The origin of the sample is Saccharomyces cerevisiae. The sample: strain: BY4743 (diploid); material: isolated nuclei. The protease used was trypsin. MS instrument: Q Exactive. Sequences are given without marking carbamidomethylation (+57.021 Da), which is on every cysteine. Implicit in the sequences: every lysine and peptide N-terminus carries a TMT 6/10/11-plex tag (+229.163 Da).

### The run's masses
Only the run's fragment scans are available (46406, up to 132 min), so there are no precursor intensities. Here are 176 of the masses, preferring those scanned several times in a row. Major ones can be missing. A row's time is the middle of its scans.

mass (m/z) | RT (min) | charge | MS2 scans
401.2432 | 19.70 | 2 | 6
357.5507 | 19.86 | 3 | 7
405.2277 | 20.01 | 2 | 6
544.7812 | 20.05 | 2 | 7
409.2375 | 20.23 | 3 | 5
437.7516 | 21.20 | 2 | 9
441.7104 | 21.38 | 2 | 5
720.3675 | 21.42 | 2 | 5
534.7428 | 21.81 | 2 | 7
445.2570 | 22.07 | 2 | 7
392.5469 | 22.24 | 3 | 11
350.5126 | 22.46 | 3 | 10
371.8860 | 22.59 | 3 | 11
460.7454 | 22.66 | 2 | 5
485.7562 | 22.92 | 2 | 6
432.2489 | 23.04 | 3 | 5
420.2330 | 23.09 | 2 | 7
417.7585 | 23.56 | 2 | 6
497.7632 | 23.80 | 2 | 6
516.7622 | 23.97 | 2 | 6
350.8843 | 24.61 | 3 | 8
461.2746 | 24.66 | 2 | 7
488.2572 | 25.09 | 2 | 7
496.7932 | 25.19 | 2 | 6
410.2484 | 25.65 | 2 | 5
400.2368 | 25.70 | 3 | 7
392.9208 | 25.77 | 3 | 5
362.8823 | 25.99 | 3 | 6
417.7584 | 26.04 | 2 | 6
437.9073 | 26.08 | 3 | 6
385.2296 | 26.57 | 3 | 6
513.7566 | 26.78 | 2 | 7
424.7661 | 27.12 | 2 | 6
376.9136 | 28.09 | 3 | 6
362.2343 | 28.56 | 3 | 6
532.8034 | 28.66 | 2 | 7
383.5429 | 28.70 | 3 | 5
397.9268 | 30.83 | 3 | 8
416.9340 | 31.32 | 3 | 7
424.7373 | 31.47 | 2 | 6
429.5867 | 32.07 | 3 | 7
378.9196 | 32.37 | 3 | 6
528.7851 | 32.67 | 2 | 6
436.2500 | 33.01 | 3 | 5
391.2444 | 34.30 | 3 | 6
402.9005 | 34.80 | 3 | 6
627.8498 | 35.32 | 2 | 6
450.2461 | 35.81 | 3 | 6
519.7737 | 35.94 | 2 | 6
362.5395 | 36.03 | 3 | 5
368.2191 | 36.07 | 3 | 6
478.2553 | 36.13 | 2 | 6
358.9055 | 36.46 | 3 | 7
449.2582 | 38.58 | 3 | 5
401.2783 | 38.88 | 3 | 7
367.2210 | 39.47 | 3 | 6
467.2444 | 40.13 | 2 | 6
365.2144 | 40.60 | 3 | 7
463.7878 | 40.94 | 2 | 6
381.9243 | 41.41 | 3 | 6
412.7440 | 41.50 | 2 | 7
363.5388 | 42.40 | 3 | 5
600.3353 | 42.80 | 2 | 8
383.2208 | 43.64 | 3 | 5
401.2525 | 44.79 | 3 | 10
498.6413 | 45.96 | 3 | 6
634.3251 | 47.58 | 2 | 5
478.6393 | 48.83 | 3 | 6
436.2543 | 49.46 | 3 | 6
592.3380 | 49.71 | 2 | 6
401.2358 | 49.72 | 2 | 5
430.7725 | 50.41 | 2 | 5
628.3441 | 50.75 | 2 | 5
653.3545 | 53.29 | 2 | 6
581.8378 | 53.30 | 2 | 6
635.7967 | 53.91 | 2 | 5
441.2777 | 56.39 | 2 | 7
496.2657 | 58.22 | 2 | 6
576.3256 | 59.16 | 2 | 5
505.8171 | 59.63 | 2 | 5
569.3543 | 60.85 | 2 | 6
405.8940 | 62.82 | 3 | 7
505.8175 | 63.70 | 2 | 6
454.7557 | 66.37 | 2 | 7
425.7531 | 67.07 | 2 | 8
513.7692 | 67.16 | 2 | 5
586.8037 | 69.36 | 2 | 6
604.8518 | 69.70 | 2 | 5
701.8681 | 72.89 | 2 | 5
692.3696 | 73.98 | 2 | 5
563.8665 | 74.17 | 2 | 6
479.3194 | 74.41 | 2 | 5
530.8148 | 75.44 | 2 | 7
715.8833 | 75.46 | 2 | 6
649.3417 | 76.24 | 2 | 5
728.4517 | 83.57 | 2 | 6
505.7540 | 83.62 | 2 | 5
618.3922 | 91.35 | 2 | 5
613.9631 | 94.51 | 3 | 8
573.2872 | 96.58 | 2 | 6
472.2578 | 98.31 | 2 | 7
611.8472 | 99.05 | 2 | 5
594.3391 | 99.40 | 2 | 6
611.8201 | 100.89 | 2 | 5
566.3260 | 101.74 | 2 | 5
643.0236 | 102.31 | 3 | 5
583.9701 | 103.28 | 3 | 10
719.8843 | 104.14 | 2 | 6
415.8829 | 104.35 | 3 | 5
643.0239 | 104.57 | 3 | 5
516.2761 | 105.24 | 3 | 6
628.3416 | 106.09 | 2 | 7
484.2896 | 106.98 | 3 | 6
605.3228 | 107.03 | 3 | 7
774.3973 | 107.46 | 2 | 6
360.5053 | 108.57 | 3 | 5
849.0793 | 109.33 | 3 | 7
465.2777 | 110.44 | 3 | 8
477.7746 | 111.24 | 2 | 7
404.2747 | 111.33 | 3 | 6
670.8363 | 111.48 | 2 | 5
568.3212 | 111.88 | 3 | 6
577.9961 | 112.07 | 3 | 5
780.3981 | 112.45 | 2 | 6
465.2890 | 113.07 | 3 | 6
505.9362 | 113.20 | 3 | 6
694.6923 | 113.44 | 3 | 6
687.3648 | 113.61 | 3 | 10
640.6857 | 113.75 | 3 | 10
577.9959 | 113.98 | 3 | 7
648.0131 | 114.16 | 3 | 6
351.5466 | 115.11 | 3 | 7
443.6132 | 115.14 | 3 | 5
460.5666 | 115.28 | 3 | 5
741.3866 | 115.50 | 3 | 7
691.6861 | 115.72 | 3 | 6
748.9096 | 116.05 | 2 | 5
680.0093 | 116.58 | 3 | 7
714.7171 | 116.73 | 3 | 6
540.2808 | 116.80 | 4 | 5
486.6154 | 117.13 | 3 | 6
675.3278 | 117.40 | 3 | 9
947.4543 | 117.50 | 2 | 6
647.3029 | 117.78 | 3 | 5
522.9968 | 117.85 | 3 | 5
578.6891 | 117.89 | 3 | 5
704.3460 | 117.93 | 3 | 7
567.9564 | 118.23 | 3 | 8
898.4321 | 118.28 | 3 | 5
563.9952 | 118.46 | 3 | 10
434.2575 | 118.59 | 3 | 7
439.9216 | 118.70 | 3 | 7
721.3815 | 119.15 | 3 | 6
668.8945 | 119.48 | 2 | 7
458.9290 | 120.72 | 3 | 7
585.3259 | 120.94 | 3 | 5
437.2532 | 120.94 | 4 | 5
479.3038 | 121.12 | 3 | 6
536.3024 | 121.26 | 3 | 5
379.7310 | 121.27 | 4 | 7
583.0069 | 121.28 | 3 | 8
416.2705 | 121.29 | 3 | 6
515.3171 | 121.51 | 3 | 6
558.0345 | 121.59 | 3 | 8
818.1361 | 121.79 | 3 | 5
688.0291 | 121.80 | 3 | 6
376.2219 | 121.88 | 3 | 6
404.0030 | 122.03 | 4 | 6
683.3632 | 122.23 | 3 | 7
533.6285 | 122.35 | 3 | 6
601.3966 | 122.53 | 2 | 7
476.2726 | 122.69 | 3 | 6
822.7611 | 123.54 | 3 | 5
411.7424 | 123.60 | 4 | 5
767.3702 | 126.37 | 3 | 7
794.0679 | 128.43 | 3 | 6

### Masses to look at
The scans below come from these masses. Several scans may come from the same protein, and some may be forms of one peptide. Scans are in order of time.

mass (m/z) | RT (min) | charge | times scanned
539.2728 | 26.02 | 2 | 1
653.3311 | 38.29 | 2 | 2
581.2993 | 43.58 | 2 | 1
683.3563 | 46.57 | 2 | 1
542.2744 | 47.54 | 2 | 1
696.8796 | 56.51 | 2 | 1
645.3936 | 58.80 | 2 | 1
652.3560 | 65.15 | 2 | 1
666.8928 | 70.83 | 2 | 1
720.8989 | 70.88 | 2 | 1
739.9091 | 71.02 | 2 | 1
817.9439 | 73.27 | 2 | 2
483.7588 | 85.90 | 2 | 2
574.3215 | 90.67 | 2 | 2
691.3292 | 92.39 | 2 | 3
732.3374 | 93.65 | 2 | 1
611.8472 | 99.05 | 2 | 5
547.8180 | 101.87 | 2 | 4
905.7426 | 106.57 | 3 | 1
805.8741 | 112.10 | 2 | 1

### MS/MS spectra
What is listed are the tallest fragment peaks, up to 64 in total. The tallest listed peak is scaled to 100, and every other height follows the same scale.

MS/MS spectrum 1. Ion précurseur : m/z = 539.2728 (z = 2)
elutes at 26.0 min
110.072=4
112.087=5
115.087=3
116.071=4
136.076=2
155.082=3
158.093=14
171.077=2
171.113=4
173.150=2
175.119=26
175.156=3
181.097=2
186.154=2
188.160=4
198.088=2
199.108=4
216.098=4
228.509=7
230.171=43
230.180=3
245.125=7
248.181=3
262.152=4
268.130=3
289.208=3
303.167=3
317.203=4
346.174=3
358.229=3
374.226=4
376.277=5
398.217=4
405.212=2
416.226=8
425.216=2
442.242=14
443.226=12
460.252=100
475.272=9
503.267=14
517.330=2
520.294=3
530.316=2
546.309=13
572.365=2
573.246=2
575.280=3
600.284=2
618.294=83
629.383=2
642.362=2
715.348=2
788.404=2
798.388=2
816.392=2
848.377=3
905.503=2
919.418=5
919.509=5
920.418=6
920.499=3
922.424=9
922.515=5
Identified fragments:
ion	m/z
y4	460.252
b4	618.294
cleaved tag	230.171
y1	175.119
y4-18	442.242
b3	503.267
y1-17	158.093
y4-17	443.226
a3	475.272
y2-17	245.125
imm(R-17)	112.087
b1	317.203
internal PT-28	171.113
internal PT	199.108
y2	262.152
b2	374.226
y3-17	346.174
y5	575.280
a1	289.208
b4-18	600.284
b5	715.348
internal PT-18	181.097
a6	788.404
b6	816.392
b6-18	798.388
Candidate: SGEDPTSR
Estimated confidence: confident, 99%

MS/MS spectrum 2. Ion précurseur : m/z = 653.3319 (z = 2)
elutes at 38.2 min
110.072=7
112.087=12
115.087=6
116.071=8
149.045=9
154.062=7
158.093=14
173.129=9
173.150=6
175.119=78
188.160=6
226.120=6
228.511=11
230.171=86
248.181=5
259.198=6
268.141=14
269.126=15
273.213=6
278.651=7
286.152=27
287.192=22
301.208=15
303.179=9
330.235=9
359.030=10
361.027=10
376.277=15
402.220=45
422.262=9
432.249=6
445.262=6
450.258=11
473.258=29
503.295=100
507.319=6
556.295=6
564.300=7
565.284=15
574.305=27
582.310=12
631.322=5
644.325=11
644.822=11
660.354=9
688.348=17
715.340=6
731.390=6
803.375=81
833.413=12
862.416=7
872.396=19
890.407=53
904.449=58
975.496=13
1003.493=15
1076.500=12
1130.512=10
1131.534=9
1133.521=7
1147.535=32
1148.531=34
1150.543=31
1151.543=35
Identified fragments:
ion	m/z
y4	503.295
cleaved tag	230.171
b6	803.375
y1	175.119
y8	904.449
b7	890.407
b2	402.220
b3	473.258
b4	574.305
y2-17	286.152
b1	287.192
b7-18	872.396
b5	688.348
b8	1003.493
y1-17	158.093
a8	975.496
imm(R-17)	112.087
y7	833.413
prec-17^2	644.822
prec-18^2	644.325
y2	303.179
a5	660.354
a7	862.416
a3	445.262
a1	259.198
b4-18	556.295
y6-17	715.340
Candidate: GDATNDSLQR
Estimated confidence: confident, 99%

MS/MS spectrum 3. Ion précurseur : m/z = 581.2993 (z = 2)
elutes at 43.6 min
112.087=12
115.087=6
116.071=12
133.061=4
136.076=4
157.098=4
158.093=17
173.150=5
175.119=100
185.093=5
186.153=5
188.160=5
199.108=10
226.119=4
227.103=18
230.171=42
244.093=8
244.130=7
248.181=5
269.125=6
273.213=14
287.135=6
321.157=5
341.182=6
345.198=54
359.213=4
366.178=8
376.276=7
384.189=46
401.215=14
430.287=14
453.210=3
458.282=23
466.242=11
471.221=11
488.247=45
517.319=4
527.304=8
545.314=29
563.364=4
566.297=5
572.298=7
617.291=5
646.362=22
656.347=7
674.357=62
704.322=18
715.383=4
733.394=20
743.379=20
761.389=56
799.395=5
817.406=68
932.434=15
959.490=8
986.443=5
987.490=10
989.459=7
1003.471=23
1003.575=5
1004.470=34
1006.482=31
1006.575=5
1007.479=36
Identified fragments:
ion	m/z
y1	175.119
y7	817.406
b4	674.357
b5	761.389
b1	345.198
y3-17	384.189
y4	488.247
cleaved tag	230.171
b3	545.314
b2	458.282
a4	646.362
a5	733.394
b5-18	743.379
y6	704.322
internal PE	227.103
y1-17	158.093
a2	430.287
y3	401.215
imm(R-17)	112.087
y4-17	471.221
internal PE-28	199.108
b7	987.490
a7	959.490
b3-18	527.304
prec-18^2	572.298
b4-18	656.347
y2-17	287.135
internal SP	185.093
y5	617.291
y7-18	799.395
a3	517.319
internal SP-28	157.098
Candidate: DISESPER
Estimated confidence: confident, 99%

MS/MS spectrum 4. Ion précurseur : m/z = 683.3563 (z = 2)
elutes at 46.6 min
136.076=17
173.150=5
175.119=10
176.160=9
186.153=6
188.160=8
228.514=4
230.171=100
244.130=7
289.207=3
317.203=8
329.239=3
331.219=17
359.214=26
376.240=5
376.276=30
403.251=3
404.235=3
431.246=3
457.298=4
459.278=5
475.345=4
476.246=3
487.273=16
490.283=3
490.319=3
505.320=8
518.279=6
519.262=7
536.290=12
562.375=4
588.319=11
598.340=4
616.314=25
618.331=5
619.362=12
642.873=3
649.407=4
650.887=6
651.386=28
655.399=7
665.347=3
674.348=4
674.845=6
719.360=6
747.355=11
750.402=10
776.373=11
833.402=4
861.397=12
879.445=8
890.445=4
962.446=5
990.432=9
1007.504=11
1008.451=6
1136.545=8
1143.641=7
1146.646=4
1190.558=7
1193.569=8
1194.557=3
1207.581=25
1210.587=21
Identified fragments:
ion	m/z
cleaved tag	230.171
y1	376.276
b1	359.214
b3	616.314
a1	331.219
b2	487.273
b5	861.397
y3	619.362
b4	747.355
a3	588.319
y6	1007.504
y4	750.402
b6	990.432
y2	505.320
y5	879.445
a4	719.360
prec-17^2	674.845
a2	459.278
a6	962.446
a5	833.402
prec-18^2	674.348
Candidate: EQEMNEK
Estimated confidence: confident, 99%

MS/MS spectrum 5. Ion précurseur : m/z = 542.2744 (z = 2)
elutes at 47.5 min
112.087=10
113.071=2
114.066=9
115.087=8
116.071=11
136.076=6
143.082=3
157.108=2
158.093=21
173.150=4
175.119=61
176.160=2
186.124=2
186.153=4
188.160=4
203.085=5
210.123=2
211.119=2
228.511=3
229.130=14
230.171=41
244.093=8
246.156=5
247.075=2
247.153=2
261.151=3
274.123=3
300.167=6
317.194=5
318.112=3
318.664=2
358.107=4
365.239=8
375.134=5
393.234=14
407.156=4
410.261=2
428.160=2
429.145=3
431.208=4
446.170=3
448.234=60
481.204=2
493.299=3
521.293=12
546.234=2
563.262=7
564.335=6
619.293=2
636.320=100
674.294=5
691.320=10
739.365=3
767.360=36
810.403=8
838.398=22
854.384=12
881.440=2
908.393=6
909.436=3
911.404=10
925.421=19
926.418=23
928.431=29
Identified fragments:
ion	m/z
b3	636.320
y1	175.119
y4	448.234
cleaved tag	230.171
b4	767.360
b5	838.398
y1-17	158.093
y2-17	229.130
b1	393.234
b2	521.293
imm(R-17)	112.087
y6	691.320
a5	810.403
internal QD	244.093
internal AA-28	115.087
a1	365.239
y5	563.262
y3-17	300.167
imm(Y)	136.076
y3	317.194
internal QDM	375.134
y6-17	674.294
internal MA	203.085
y2	246.156
y4-17	431.208
a2	493.299
a4	739.365
b6	909.436
internal DMA	318.112
internal AA	143.082
internal QDMA	446.170
internal MAA	274.123
a6	881.440
y1-18	157.108
y5-17	546.234
b3-17	619.293
internal DM	247.075
Candidate: YQDMAAR
Estimated confidence: confident, 99%

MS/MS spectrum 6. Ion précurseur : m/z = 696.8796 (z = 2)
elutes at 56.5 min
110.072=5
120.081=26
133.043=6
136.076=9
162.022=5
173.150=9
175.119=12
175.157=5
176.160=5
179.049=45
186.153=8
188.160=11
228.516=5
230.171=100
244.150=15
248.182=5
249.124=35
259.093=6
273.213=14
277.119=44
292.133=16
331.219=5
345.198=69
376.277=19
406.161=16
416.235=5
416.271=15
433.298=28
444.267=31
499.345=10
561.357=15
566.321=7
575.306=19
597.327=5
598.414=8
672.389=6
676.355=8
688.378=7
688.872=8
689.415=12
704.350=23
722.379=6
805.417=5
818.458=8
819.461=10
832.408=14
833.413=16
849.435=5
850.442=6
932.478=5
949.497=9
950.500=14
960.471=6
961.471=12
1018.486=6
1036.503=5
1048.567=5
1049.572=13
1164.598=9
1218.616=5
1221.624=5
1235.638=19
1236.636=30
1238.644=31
Identified fragments:
ion	m/z
cleaved tag	230.171
b1	345.198
b2	444.267
y2	433.298
b4	704.350
b3	575.306
y1	376.277
a2	416.271
y3	561.357
b5	832.408
y4	689.415
y6	949.497
a4	676.355
y5	818.458
y4-17	672.389
b6	960.471
y7	1048.567
y6-17	932.478
Candidate: DVMEQQGK
Estimated confidence: confident, 99%

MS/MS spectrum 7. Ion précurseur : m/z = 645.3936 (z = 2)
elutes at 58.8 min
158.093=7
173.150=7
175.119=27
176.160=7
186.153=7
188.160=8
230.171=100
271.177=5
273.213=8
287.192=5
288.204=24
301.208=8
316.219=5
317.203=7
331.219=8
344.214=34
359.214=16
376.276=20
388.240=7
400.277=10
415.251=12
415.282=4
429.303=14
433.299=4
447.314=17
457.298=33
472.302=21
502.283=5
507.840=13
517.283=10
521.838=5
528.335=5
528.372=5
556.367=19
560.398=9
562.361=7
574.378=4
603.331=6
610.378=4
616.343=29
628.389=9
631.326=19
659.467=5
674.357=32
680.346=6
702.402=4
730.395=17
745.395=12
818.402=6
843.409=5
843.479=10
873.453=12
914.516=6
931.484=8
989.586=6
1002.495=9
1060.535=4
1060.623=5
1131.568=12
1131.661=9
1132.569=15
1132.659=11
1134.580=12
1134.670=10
Identified fragments:
ion	m/z
cleaved tag	230.171
y1	376.276
b4	631.326
b5	730.395
y2	447.314
y2-18	429.303
b6	843.479
y3	560.398
b1	301.208
a1	273.213
b2	388.240
y7	989.586
a4	603.331
b7	914.516
b3	502.283
y4	659.467
a5	702.402
Candidate: ASNEVIAK
Estimated confidence: confident, 99%

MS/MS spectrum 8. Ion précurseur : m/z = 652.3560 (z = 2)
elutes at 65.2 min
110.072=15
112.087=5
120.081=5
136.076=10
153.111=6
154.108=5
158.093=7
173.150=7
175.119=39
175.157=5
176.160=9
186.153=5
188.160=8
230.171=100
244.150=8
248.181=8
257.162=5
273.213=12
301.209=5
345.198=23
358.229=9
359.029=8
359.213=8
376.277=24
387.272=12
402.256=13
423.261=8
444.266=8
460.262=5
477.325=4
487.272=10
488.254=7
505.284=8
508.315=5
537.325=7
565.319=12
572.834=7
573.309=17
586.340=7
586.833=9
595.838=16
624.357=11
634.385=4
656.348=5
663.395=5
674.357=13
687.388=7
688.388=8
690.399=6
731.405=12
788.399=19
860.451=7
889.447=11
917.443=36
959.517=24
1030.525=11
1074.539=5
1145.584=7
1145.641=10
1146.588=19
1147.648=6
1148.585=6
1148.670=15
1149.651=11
Identified fragments:
ion	m/z
cleaved tag	230.171
y1	175.119
b6	917.443
y8	959.517
b1	345.198
b5	788.399
b3	573.309
b4	674.357
y6	731.405
y3	387.272
a6	889.447
b7	1030.525
b2	444.266
y1-17	158.093
y7	860.451
imm(R-17)	112.087
y2-17	257.162
b4-18	656.348
Candidate: DVETNELVR
Estimated confidence: confident, 99%

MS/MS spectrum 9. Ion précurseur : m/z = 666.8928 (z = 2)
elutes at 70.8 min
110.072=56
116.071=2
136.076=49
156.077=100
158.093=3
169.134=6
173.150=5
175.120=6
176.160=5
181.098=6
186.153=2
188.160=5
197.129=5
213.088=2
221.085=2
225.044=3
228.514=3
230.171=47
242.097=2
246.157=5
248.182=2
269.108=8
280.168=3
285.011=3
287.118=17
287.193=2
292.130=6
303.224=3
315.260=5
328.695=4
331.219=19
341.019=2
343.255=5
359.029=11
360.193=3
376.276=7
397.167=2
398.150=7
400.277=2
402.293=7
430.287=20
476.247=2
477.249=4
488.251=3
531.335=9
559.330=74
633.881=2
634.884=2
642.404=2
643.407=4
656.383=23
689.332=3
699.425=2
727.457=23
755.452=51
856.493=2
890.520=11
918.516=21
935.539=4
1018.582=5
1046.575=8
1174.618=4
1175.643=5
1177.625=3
Identified fragments:
ion	m/z
cleaved tag	230.171
y1	376.276
a1	315.260
b1	343.255
b4	699.425
Candidate: LLNEEEK
Estimated confidence: tentative, 55%
Other candidates: GIRRNGGFAR (doubtful, 10%)
Another sequence also explains some of the peaks.

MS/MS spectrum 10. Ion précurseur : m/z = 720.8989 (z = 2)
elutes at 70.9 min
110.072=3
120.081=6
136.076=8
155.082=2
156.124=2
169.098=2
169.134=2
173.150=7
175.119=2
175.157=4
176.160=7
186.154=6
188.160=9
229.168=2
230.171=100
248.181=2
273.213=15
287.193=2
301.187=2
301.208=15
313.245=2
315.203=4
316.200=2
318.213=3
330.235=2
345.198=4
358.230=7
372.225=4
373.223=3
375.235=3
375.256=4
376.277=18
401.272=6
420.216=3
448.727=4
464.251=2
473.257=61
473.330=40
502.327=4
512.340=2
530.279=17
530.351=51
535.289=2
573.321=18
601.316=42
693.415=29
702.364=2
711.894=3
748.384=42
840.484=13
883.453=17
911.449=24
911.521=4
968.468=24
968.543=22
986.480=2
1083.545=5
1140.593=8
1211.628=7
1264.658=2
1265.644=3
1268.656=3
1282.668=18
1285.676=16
Identified fragments:
ion	m/z
cleaved tag	230.171
b3	473.257
y3	530.351
b6	748.384
b5	601.316
y2	473.330
y4	693.415
b7	911.449
b8	968.468
y7	968.543
a5	573.321
y1	376.277
a7	883.453
b4	530.279
a1	273.213
b1	301.208
y5	840.484
y9	1140.593
imm(Y)	136.076
b2	358.230
imm(F)	120.081
y6	911.521
prec-18^2	711.894
y3-18	512.340
a2	330.235
internal GP	155.082
Candidate: AGDGAFYGPK
Estimated confidence: confident, 99%

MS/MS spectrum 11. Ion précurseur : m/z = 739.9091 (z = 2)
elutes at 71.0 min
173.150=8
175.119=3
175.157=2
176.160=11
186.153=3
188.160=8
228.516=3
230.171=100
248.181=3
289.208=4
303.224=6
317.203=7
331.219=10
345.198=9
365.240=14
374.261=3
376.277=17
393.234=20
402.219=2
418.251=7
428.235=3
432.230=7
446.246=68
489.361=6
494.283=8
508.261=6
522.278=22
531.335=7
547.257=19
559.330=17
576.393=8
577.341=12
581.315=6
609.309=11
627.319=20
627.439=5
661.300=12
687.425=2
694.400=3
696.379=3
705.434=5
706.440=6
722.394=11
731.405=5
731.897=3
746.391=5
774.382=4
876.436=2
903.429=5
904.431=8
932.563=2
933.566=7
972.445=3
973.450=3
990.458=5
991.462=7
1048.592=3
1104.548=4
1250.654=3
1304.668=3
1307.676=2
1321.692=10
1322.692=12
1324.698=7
Identified fragments:
ion	m/z
cleaved tag	230.171
b3	547.257
y1	376.277
b4	661.300
y3	576.393
b2	432.230
b1	317.203
y2	489.361
a5	746.391
b6	903.429
y4	705.434
b7	990.458
b5	774.382
a1	289.208
b7-18	972.445
y4-18	687.425
y6	932.563
Candidate: SDDNIESIK
Estimated confidence: confident, 99%

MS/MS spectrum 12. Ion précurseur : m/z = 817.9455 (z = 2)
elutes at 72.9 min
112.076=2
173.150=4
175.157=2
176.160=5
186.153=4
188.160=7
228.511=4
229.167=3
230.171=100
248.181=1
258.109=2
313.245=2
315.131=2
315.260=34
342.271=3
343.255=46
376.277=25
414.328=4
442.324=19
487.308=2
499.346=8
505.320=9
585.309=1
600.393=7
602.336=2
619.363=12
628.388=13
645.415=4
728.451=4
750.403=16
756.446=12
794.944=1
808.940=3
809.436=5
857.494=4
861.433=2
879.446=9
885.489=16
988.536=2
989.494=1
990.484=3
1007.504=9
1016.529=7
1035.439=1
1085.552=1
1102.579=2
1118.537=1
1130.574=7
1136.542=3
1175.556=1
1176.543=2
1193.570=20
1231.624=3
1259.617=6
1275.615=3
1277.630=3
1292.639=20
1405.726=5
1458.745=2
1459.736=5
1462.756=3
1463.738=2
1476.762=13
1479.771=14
Compared with scan 4, this peptide measures about 269.18 Da heavier. The peaks in common include that scan's y1, y2, y3, y4, y5 and y6. Moved by the same mass: scan 4's b1 to 628.388 (b4 here), b2 to 756.446 (b5 here), b3 to 885.489 (b6 here), b4 to 1016.529 (b7 here), b5 to 1130.574 (b8 here).
Identified fragments:
ion	m/z
cleaved tag	230.171
b1	343.255
a1	315.260
y1	376.277
y8	1193.570
y9	1292.639
b2	442.324
b6	885.489
y4	750.403
b4	628.388
y3	619.363
b5	756.446
y6	1007.504
y2	505.320
y5	879.446
b3	499.346
b7	1016.529
a4	600.393
b8	1130.574
b9	1259.617
prec-17^2	809.436
a6	857.494
a2	414.328
a5	728.451
prec-18^2	808.940
y6-17	990.484
y7	1136.542
y9-17	1275.615
a9	1231.624
y3-17	602.336
y2-18	487.308
internal EQ	258.109
internal GEQ	315.131
y5-18	861.433
a7	988.536
y8-17	1176.543
a8	1102.579
y7-18	1118.537
y6-18	989.494
y8-18	1175.556
Candidate: IVGEQEMNEK
Estimated confidence: confident, 99%

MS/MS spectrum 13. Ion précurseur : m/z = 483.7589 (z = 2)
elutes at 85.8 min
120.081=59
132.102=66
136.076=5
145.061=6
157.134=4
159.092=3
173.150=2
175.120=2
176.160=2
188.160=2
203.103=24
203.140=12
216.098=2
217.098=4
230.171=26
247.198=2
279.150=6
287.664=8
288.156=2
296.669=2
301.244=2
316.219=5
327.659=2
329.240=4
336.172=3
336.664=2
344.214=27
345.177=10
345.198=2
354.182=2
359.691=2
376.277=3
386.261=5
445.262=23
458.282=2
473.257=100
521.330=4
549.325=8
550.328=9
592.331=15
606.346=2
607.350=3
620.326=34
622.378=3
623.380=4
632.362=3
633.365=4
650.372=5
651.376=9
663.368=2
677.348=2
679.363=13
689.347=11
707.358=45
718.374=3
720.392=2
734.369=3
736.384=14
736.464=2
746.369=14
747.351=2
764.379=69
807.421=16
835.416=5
Identified fragments:
ion	m/z
b2	473.257
b5	764.379
y1	132.102
imm(F)	120.081
b4	707.358
b3	620.326
b1	344.214
cleaved tag	230.171
a2	445.262
a6	807.421
a3	592.331
b5-18	746.369
a5	736.384
a4	679.363
y2	203.140
b4-18	689.347
internal SG	145.061
a1	316.219
b6	835.416
b5-17	747.351
internal SGA	216.098
Candidate: NEFSGAL
Estimated confidence: confident, 98%

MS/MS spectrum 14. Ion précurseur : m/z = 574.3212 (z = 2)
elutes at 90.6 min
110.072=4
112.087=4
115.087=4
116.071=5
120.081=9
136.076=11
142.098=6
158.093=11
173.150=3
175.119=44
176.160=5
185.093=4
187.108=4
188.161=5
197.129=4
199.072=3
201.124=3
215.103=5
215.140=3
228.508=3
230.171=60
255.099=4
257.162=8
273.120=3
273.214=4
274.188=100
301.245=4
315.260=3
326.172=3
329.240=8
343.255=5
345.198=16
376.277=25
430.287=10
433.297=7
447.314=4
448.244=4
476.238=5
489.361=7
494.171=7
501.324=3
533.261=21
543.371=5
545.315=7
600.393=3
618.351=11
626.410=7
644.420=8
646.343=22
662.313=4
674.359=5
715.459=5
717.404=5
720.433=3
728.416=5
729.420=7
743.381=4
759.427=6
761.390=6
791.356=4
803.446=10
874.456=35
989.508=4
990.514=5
Identified fragments:
ion	m/z
y2	274.188
cleaved tag	230.171
y1	175.119
b6	874.456
b4	646.343
b3	533.261
b1	345.198
y1-17	158.093
a4	618.351
y7	803.446
y2-17	257.162
b5	759.427
b2	476.238
internal DV	215.103
internal DV-28	187.108
a2	448.244
imm(R-17)	112.087
Candidate: DMGLLDVR
Estimated confidence: confident, 99%

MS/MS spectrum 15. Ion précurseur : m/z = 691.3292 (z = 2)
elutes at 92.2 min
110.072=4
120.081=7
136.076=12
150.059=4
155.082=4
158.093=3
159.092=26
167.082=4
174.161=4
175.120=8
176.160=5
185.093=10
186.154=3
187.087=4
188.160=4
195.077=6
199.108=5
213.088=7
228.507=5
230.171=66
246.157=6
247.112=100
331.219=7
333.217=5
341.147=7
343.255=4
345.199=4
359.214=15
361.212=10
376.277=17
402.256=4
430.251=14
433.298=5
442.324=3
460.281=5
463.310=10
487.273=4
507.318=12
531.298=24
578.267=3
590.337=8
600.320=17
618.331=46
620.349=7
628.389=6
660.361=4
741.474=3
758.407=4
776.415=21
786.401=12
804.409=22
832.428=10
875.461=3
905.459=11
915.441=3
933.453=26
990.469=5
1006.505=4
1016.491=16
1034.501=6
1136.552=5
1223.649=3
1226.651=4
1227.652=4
Identified fragments:
ion	m/z
y2	247.112
cleaved tag	230.171
b4	618.331
imm(W)	159.092
b6	933.453
b3	531.298
b5	804.409
a5	776.415
b4-18	600.320
b7-18	1016.491
b1	359.214
b2	430.251
b5-18	786.401
a6	905.459
a4	590.337
a1	331.219
b7	1034.501
internal TP	199.108
a2	402.256
a7	1006.505
y1	150.059
b6-18	915.441
Candidate: EATSWETTPM
Estimated confidence: confident, 99%

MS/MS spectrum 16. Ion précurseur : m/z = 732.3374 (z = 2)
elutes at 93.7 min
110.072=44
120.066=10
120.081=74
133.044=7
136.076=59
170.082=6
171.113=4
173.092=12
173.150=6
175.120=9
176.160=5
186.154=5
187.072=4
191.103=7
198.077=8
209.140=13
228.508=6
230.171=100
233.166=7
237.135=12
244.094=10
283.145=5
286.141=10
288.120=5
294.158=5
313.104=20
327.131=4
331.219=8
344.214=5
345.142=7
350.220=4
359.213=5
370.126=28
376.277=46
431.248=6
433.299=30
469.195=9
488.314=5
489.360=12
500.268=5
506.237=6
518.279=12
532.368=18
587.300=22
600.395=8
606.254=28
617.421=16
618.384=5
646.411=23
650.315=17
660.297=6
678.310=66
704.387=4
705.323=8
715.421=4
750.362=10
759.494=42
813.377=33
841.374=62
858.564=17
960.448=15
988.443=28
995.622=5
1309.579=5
Identified fragments:
ion	m/z
cleaved tag	230.171
imm(F)	120.081
b4	678.310
b5	841.374
imm(Y)	136.076
a5	813.377
b6	988.443
a4	650.315
a6	960.448
y2-18	173.092
b3	518.279
y1	120.066
internal LGD	286.141
internal GDA	244.094
imm(C(cam))	133.044
y2	191.103
y4-18	345.142
b4-18	660.297
b2	431.248
y3-18	288.120
b1	344.214
b3-18	500.268
Candidate: NSSCYFLGDAT
Estimated confidence: confident, 99%

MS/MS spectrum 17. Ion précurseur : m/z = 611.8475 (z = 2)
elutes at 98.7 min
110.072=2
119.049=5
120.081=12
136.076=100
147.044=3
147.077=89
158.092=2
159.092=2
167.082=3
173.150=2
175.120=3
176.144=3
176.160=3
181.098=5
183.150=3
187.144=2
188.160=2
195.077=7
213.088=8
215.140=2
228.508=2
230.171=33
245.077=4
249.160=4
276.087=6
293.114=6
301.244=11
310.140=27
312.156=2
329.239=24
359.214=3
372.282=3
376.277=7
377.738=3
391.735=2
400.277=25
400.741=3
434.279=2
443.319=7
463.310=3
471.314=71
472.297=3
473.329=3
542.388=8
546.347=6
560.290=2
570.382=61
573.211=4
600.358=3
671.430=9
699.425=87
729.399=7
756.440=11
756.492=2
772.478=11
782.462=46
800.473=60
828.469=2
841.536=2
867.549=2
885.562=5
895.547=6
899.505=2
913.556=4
Identified fragments:
ion	m/z
imm(Y)	136.076
y1	147.077
b5	699.425
b3	471.314
b4	570.382
b6	800.473
b6-18	782.462
cleaved tag	230.171
y2	310.140
b2	400.277
b1	329.239
a1	301.244
a6	772.478
a5	671.430
a4	542.388
a3	443.319
y2-17	293.114
b7-18	895.547
a7	885.562
b7	913.556
a2	372.282
internal TL-28	187.144
internal TL	215.140
Candidate: VAAVETLYQ
Estimated confidence: confident, 99%

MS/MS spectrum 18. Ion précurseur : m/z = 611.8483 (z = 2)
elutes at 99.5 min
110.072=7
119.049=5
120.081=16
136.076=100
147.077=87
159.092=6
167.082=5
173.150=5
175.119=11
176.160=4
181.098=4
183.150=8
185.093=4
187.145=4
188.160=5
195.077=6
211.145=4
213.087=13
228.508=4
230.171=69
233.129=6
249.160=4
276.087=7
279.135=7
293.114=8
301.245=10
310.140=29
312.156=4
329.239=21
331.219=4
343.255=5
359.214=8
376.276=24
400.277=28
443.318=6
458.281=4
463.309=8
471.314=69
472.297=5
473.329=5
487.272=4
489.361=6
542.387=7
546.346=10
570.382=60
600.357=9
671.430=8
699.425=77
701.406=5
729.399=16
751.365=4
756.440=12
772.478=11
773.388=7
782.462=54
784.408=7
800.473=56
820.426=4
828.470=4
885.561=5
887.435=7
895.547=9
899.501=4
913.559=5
The same precursor as scan 17. Recurring here: that scan's b2, b3, b4, b5, b6, b7, y1 and y2.
Identified fragments:
ion	m/z
imm(Y)	136.076
y1	147.077
b5	699.425
cleaved tag	230.171
b3	471.314
b4	570.382
b6	800.473
b6-18	782.462
y2	310.140
b2	400.277
b1	329.239
a6	772.478
a1	301.245
b7-18	895.547
a5	671.430
y2-17	293.114
a4	542.387
a3	443.318
b7	913.559
a7	885.561
Candidate: VAAVETLYQ
Estimated confidence: confident, 99%

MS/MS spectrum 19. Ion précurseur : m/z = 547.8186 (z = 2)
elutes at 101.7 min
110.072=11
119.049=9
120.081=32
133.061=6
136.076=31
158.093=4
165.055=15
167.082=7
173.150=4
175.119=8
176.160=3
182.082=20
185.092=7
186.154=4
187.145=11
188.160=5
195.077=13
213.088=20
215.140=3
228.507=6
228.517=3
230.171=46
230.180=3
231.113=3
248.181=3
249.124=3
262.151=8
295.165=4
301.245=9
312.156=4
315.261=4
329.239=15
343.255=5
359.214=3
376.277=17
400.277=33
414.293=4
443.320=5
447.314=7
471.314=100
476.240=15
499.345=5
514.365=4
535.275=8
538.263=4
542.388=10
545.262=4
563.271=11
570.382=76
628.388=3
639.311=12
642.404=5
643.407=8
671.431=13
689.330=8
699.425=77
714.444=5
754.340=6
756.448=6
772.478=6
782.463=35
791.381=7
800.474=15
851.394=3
Against scan 17, the neutral mass is about 128.06 Da lighter. Shared peaks include scan 17's b1, b2, b3, b4, b5 and b6. Moved by the same mass: scan 17's y2 to 182.082 (y1 here).
Identified fragments:
ion	m/z
b3	471.314
b5	699.425
b4	570.382
cleaved tag	230.171
b6-18	782.463
b2	400.277
imm(Y)	136.076
y1	182.082
b1	329.239
b6	800.474
a5	671.431
internal TL-28	187.145
a4	542.388
a1	301.245
a6	772.478
a3	443.320
y2	295.165
internal TL	215.140
Candidate: VAAVETLY
Estimated confidence: confident, 99%

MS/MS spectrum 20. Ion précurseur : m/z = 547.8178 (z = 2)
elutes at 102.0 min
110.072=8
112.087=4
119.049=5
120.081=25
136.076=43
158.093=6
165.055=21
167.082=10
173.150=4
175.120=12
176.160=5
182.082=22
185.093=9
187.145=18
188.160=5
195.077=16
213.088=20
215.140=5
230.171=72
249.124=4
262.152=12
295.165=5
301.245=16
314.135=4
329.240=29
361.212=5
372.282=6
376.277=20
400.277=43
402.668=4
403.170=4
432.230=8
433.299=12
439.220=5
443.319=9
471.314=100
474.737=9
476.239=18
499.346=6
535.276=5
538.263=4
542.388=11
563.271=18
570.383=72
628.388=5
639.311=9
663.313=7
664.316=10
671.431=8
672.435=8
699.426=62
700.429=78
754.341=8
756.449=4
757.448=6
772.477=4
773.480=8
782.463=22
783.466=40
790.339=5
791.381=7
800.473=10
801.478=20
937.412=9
Same precursor as scan 19 and at about the same time. Recurring here: that scan's b1, b2, b3, b4, b5, b6, y1 and y2.
Identified fragments:
ion	m/z
b3	471.314
b4	570.383
cleaved tag	230.171
b5	699.426
imm(Y)	136.076
b2	400.277
b1	329.240
y1	182.082
b6-18	782.463
internal TL-28	187.145
a1	301.245
a4	542.388
b6	800.473
a3	443.319
a5	671.431
a2	372.282
y2	295.165
internal TL	215.140
a6	772.477
Candidate: VAAVETLY
Estimated confidence: confident, 99%

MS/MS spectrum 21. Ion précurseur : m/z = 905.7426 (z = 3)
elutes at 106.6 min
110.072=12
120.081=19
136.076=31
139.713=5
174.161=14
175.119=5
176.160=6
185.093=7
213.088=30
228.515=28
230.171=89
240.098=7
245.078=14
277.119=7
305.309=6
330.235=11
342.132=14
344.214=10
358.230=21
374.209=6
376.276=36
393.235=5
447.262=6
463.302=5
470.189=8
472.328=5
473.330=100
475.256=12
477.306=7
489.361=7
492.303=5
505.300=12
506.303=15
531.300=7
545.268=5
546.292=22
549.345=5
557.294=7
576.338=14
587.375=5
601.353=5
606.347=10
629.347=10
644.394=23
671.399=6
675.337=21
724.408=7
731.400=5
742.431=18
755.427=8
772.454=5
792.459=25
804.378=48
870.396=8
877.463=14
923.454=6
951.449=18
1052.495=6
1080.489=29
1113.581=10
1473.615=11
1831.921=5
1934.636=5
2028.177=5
Identified fragments:
ion	m/z
y2	473.330
cleaved tag	230.171
b5	804.378
y1	376.276
imm(Y)	136.076
internal PD	213.088
b7	1080.489
y4	644.394
b3	546.292
b4	675.337
imm(F)	120.081
b6	951.449
internal DE	245.078
internal DEP	342.132
b2	475.256
b10	1473.615
y8	1113.581
b1	344.214
internal PDEQ	470.189
y5-17	755.427
internal PD-28	185.093
internal EF	277.119
y8^2	557.294
a2	447.262
a6	923.454
a7	1052.495
y5	772.454
y3	587.375
Candidate: NMAEEFEYDDEPDEQGNPK
Estimated confidence: confident, 99%

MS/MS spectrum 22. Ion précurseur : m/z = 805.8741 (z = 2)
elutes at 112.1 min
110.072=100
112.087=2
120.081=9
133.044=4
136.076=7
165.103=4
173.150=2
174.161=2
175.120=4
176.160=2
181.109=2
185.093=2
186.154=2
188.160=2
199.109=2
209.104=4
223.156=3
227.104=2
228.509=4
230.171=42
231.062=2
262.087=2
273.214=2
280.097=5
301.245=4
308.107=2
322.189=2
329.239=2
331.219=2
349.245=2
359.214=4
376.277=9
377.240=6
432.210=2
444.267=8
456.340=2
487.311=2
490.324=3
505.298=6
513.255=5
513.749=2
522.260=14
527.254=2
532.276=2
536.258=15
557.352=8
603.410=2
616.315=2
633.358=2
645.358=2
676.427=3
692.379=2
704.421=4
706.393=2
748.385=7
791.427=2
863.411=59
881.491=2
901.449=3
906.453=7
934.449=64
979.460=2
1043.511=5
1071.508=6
Identified fragments:
ion	m/z
imm(H)	110.072
b6	934.449
b5	863.411
cleaved tag	230.171
b7^2	536.258
imm(F)	120.081
b4	748.385
a6	906.453
b2	505.298
b1	377.240
b7	1071.508
y2	280.097
a7	1043.511
internal AH	209.104
imm(C(cam))	133.044
internal FC	308.107
a1	349.245
y2-18	262.087
internal DD	231.062
b3	633.358
internal AHI	322.189
internal AH-28	181.109
b7-18^2	527.254
Candidate: FQQDDAHIFCT
Estimated confidence: confident, 99%

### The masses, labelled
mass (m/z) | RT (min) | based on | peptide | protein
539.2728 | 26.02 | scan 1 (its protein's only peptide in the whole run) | SGEDPTSR | SPN1 (rests on one peptide)
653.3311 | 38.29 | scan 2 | GDATNDSLQR | THS1
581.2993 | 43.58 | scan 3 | DISESPER | THS1
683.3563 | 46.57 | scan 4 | EQEMNEK | THS1
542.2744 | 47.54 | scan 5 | YQDMAAR | RPL20A
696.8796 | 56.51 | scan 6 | DVMEQQGK | THS1
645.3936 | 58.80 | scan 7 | ASNEVIAK | RPL20A
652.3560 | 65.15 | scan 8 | DVETNELVR | GUT2
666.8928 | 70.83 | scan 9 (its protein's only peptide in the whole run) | LLNEEEK (uncertain) | FRA1, if the peptide is right (rests on one peptide)
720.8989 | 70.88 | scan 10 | AGDGAFYGPK | THS1
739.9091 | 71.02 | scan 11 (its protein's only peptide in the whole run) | SDDNIESIK | URA6 (rests on one peptide)
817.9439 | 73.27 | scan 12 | IVGEQEMNEK | THS1
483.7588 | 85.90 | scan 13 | NEFSGAL | THS1
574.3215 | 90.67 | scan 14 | DMGLLDVR | GUT2
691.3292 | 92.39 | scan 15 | EATSWETTPM | THS1
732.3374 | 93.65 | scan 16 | NSSCYFLGDAT | THS1
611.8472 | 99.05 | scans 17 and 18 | VAAVETLYQ | RPL20A
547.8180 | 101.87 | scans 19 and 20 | VAAVETLY | RPL20A
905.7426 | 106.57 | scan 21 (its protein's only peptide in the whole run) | NMAEEFEYDDEPDEQGNPK | CYT1 (rests on one peptide)
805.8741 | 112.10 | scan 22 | FQQDDAHIFCT | THS1

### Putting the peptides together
- Scans 2, 3, 4, 6, 10, 12, 13, 15, 16 and 22: 10 peptides of Threonine--tRNA ligase, cytoplasmic (THS1, P04801). These scans cover residues 86-95, 191-198, 287-303, 450-456, 465-475, 541-550, 683-692 and 700-707 of its 734 residues.
- Scans 5, 7, 17, 18, 19 and 20: 4 peptides of Large ribosomal subunit protein eL20A (RPL20A, P0CX23). These scans cover residues 31-38 and 100-113 of its 172 residues.
- Scans 8 and 14: 2 peptides of Glycerol-3-phosphate dehydrogenase, mitochondrial (GUT2, P32191). These scans cover residues 266-274 and 345-352 of its 649 residues.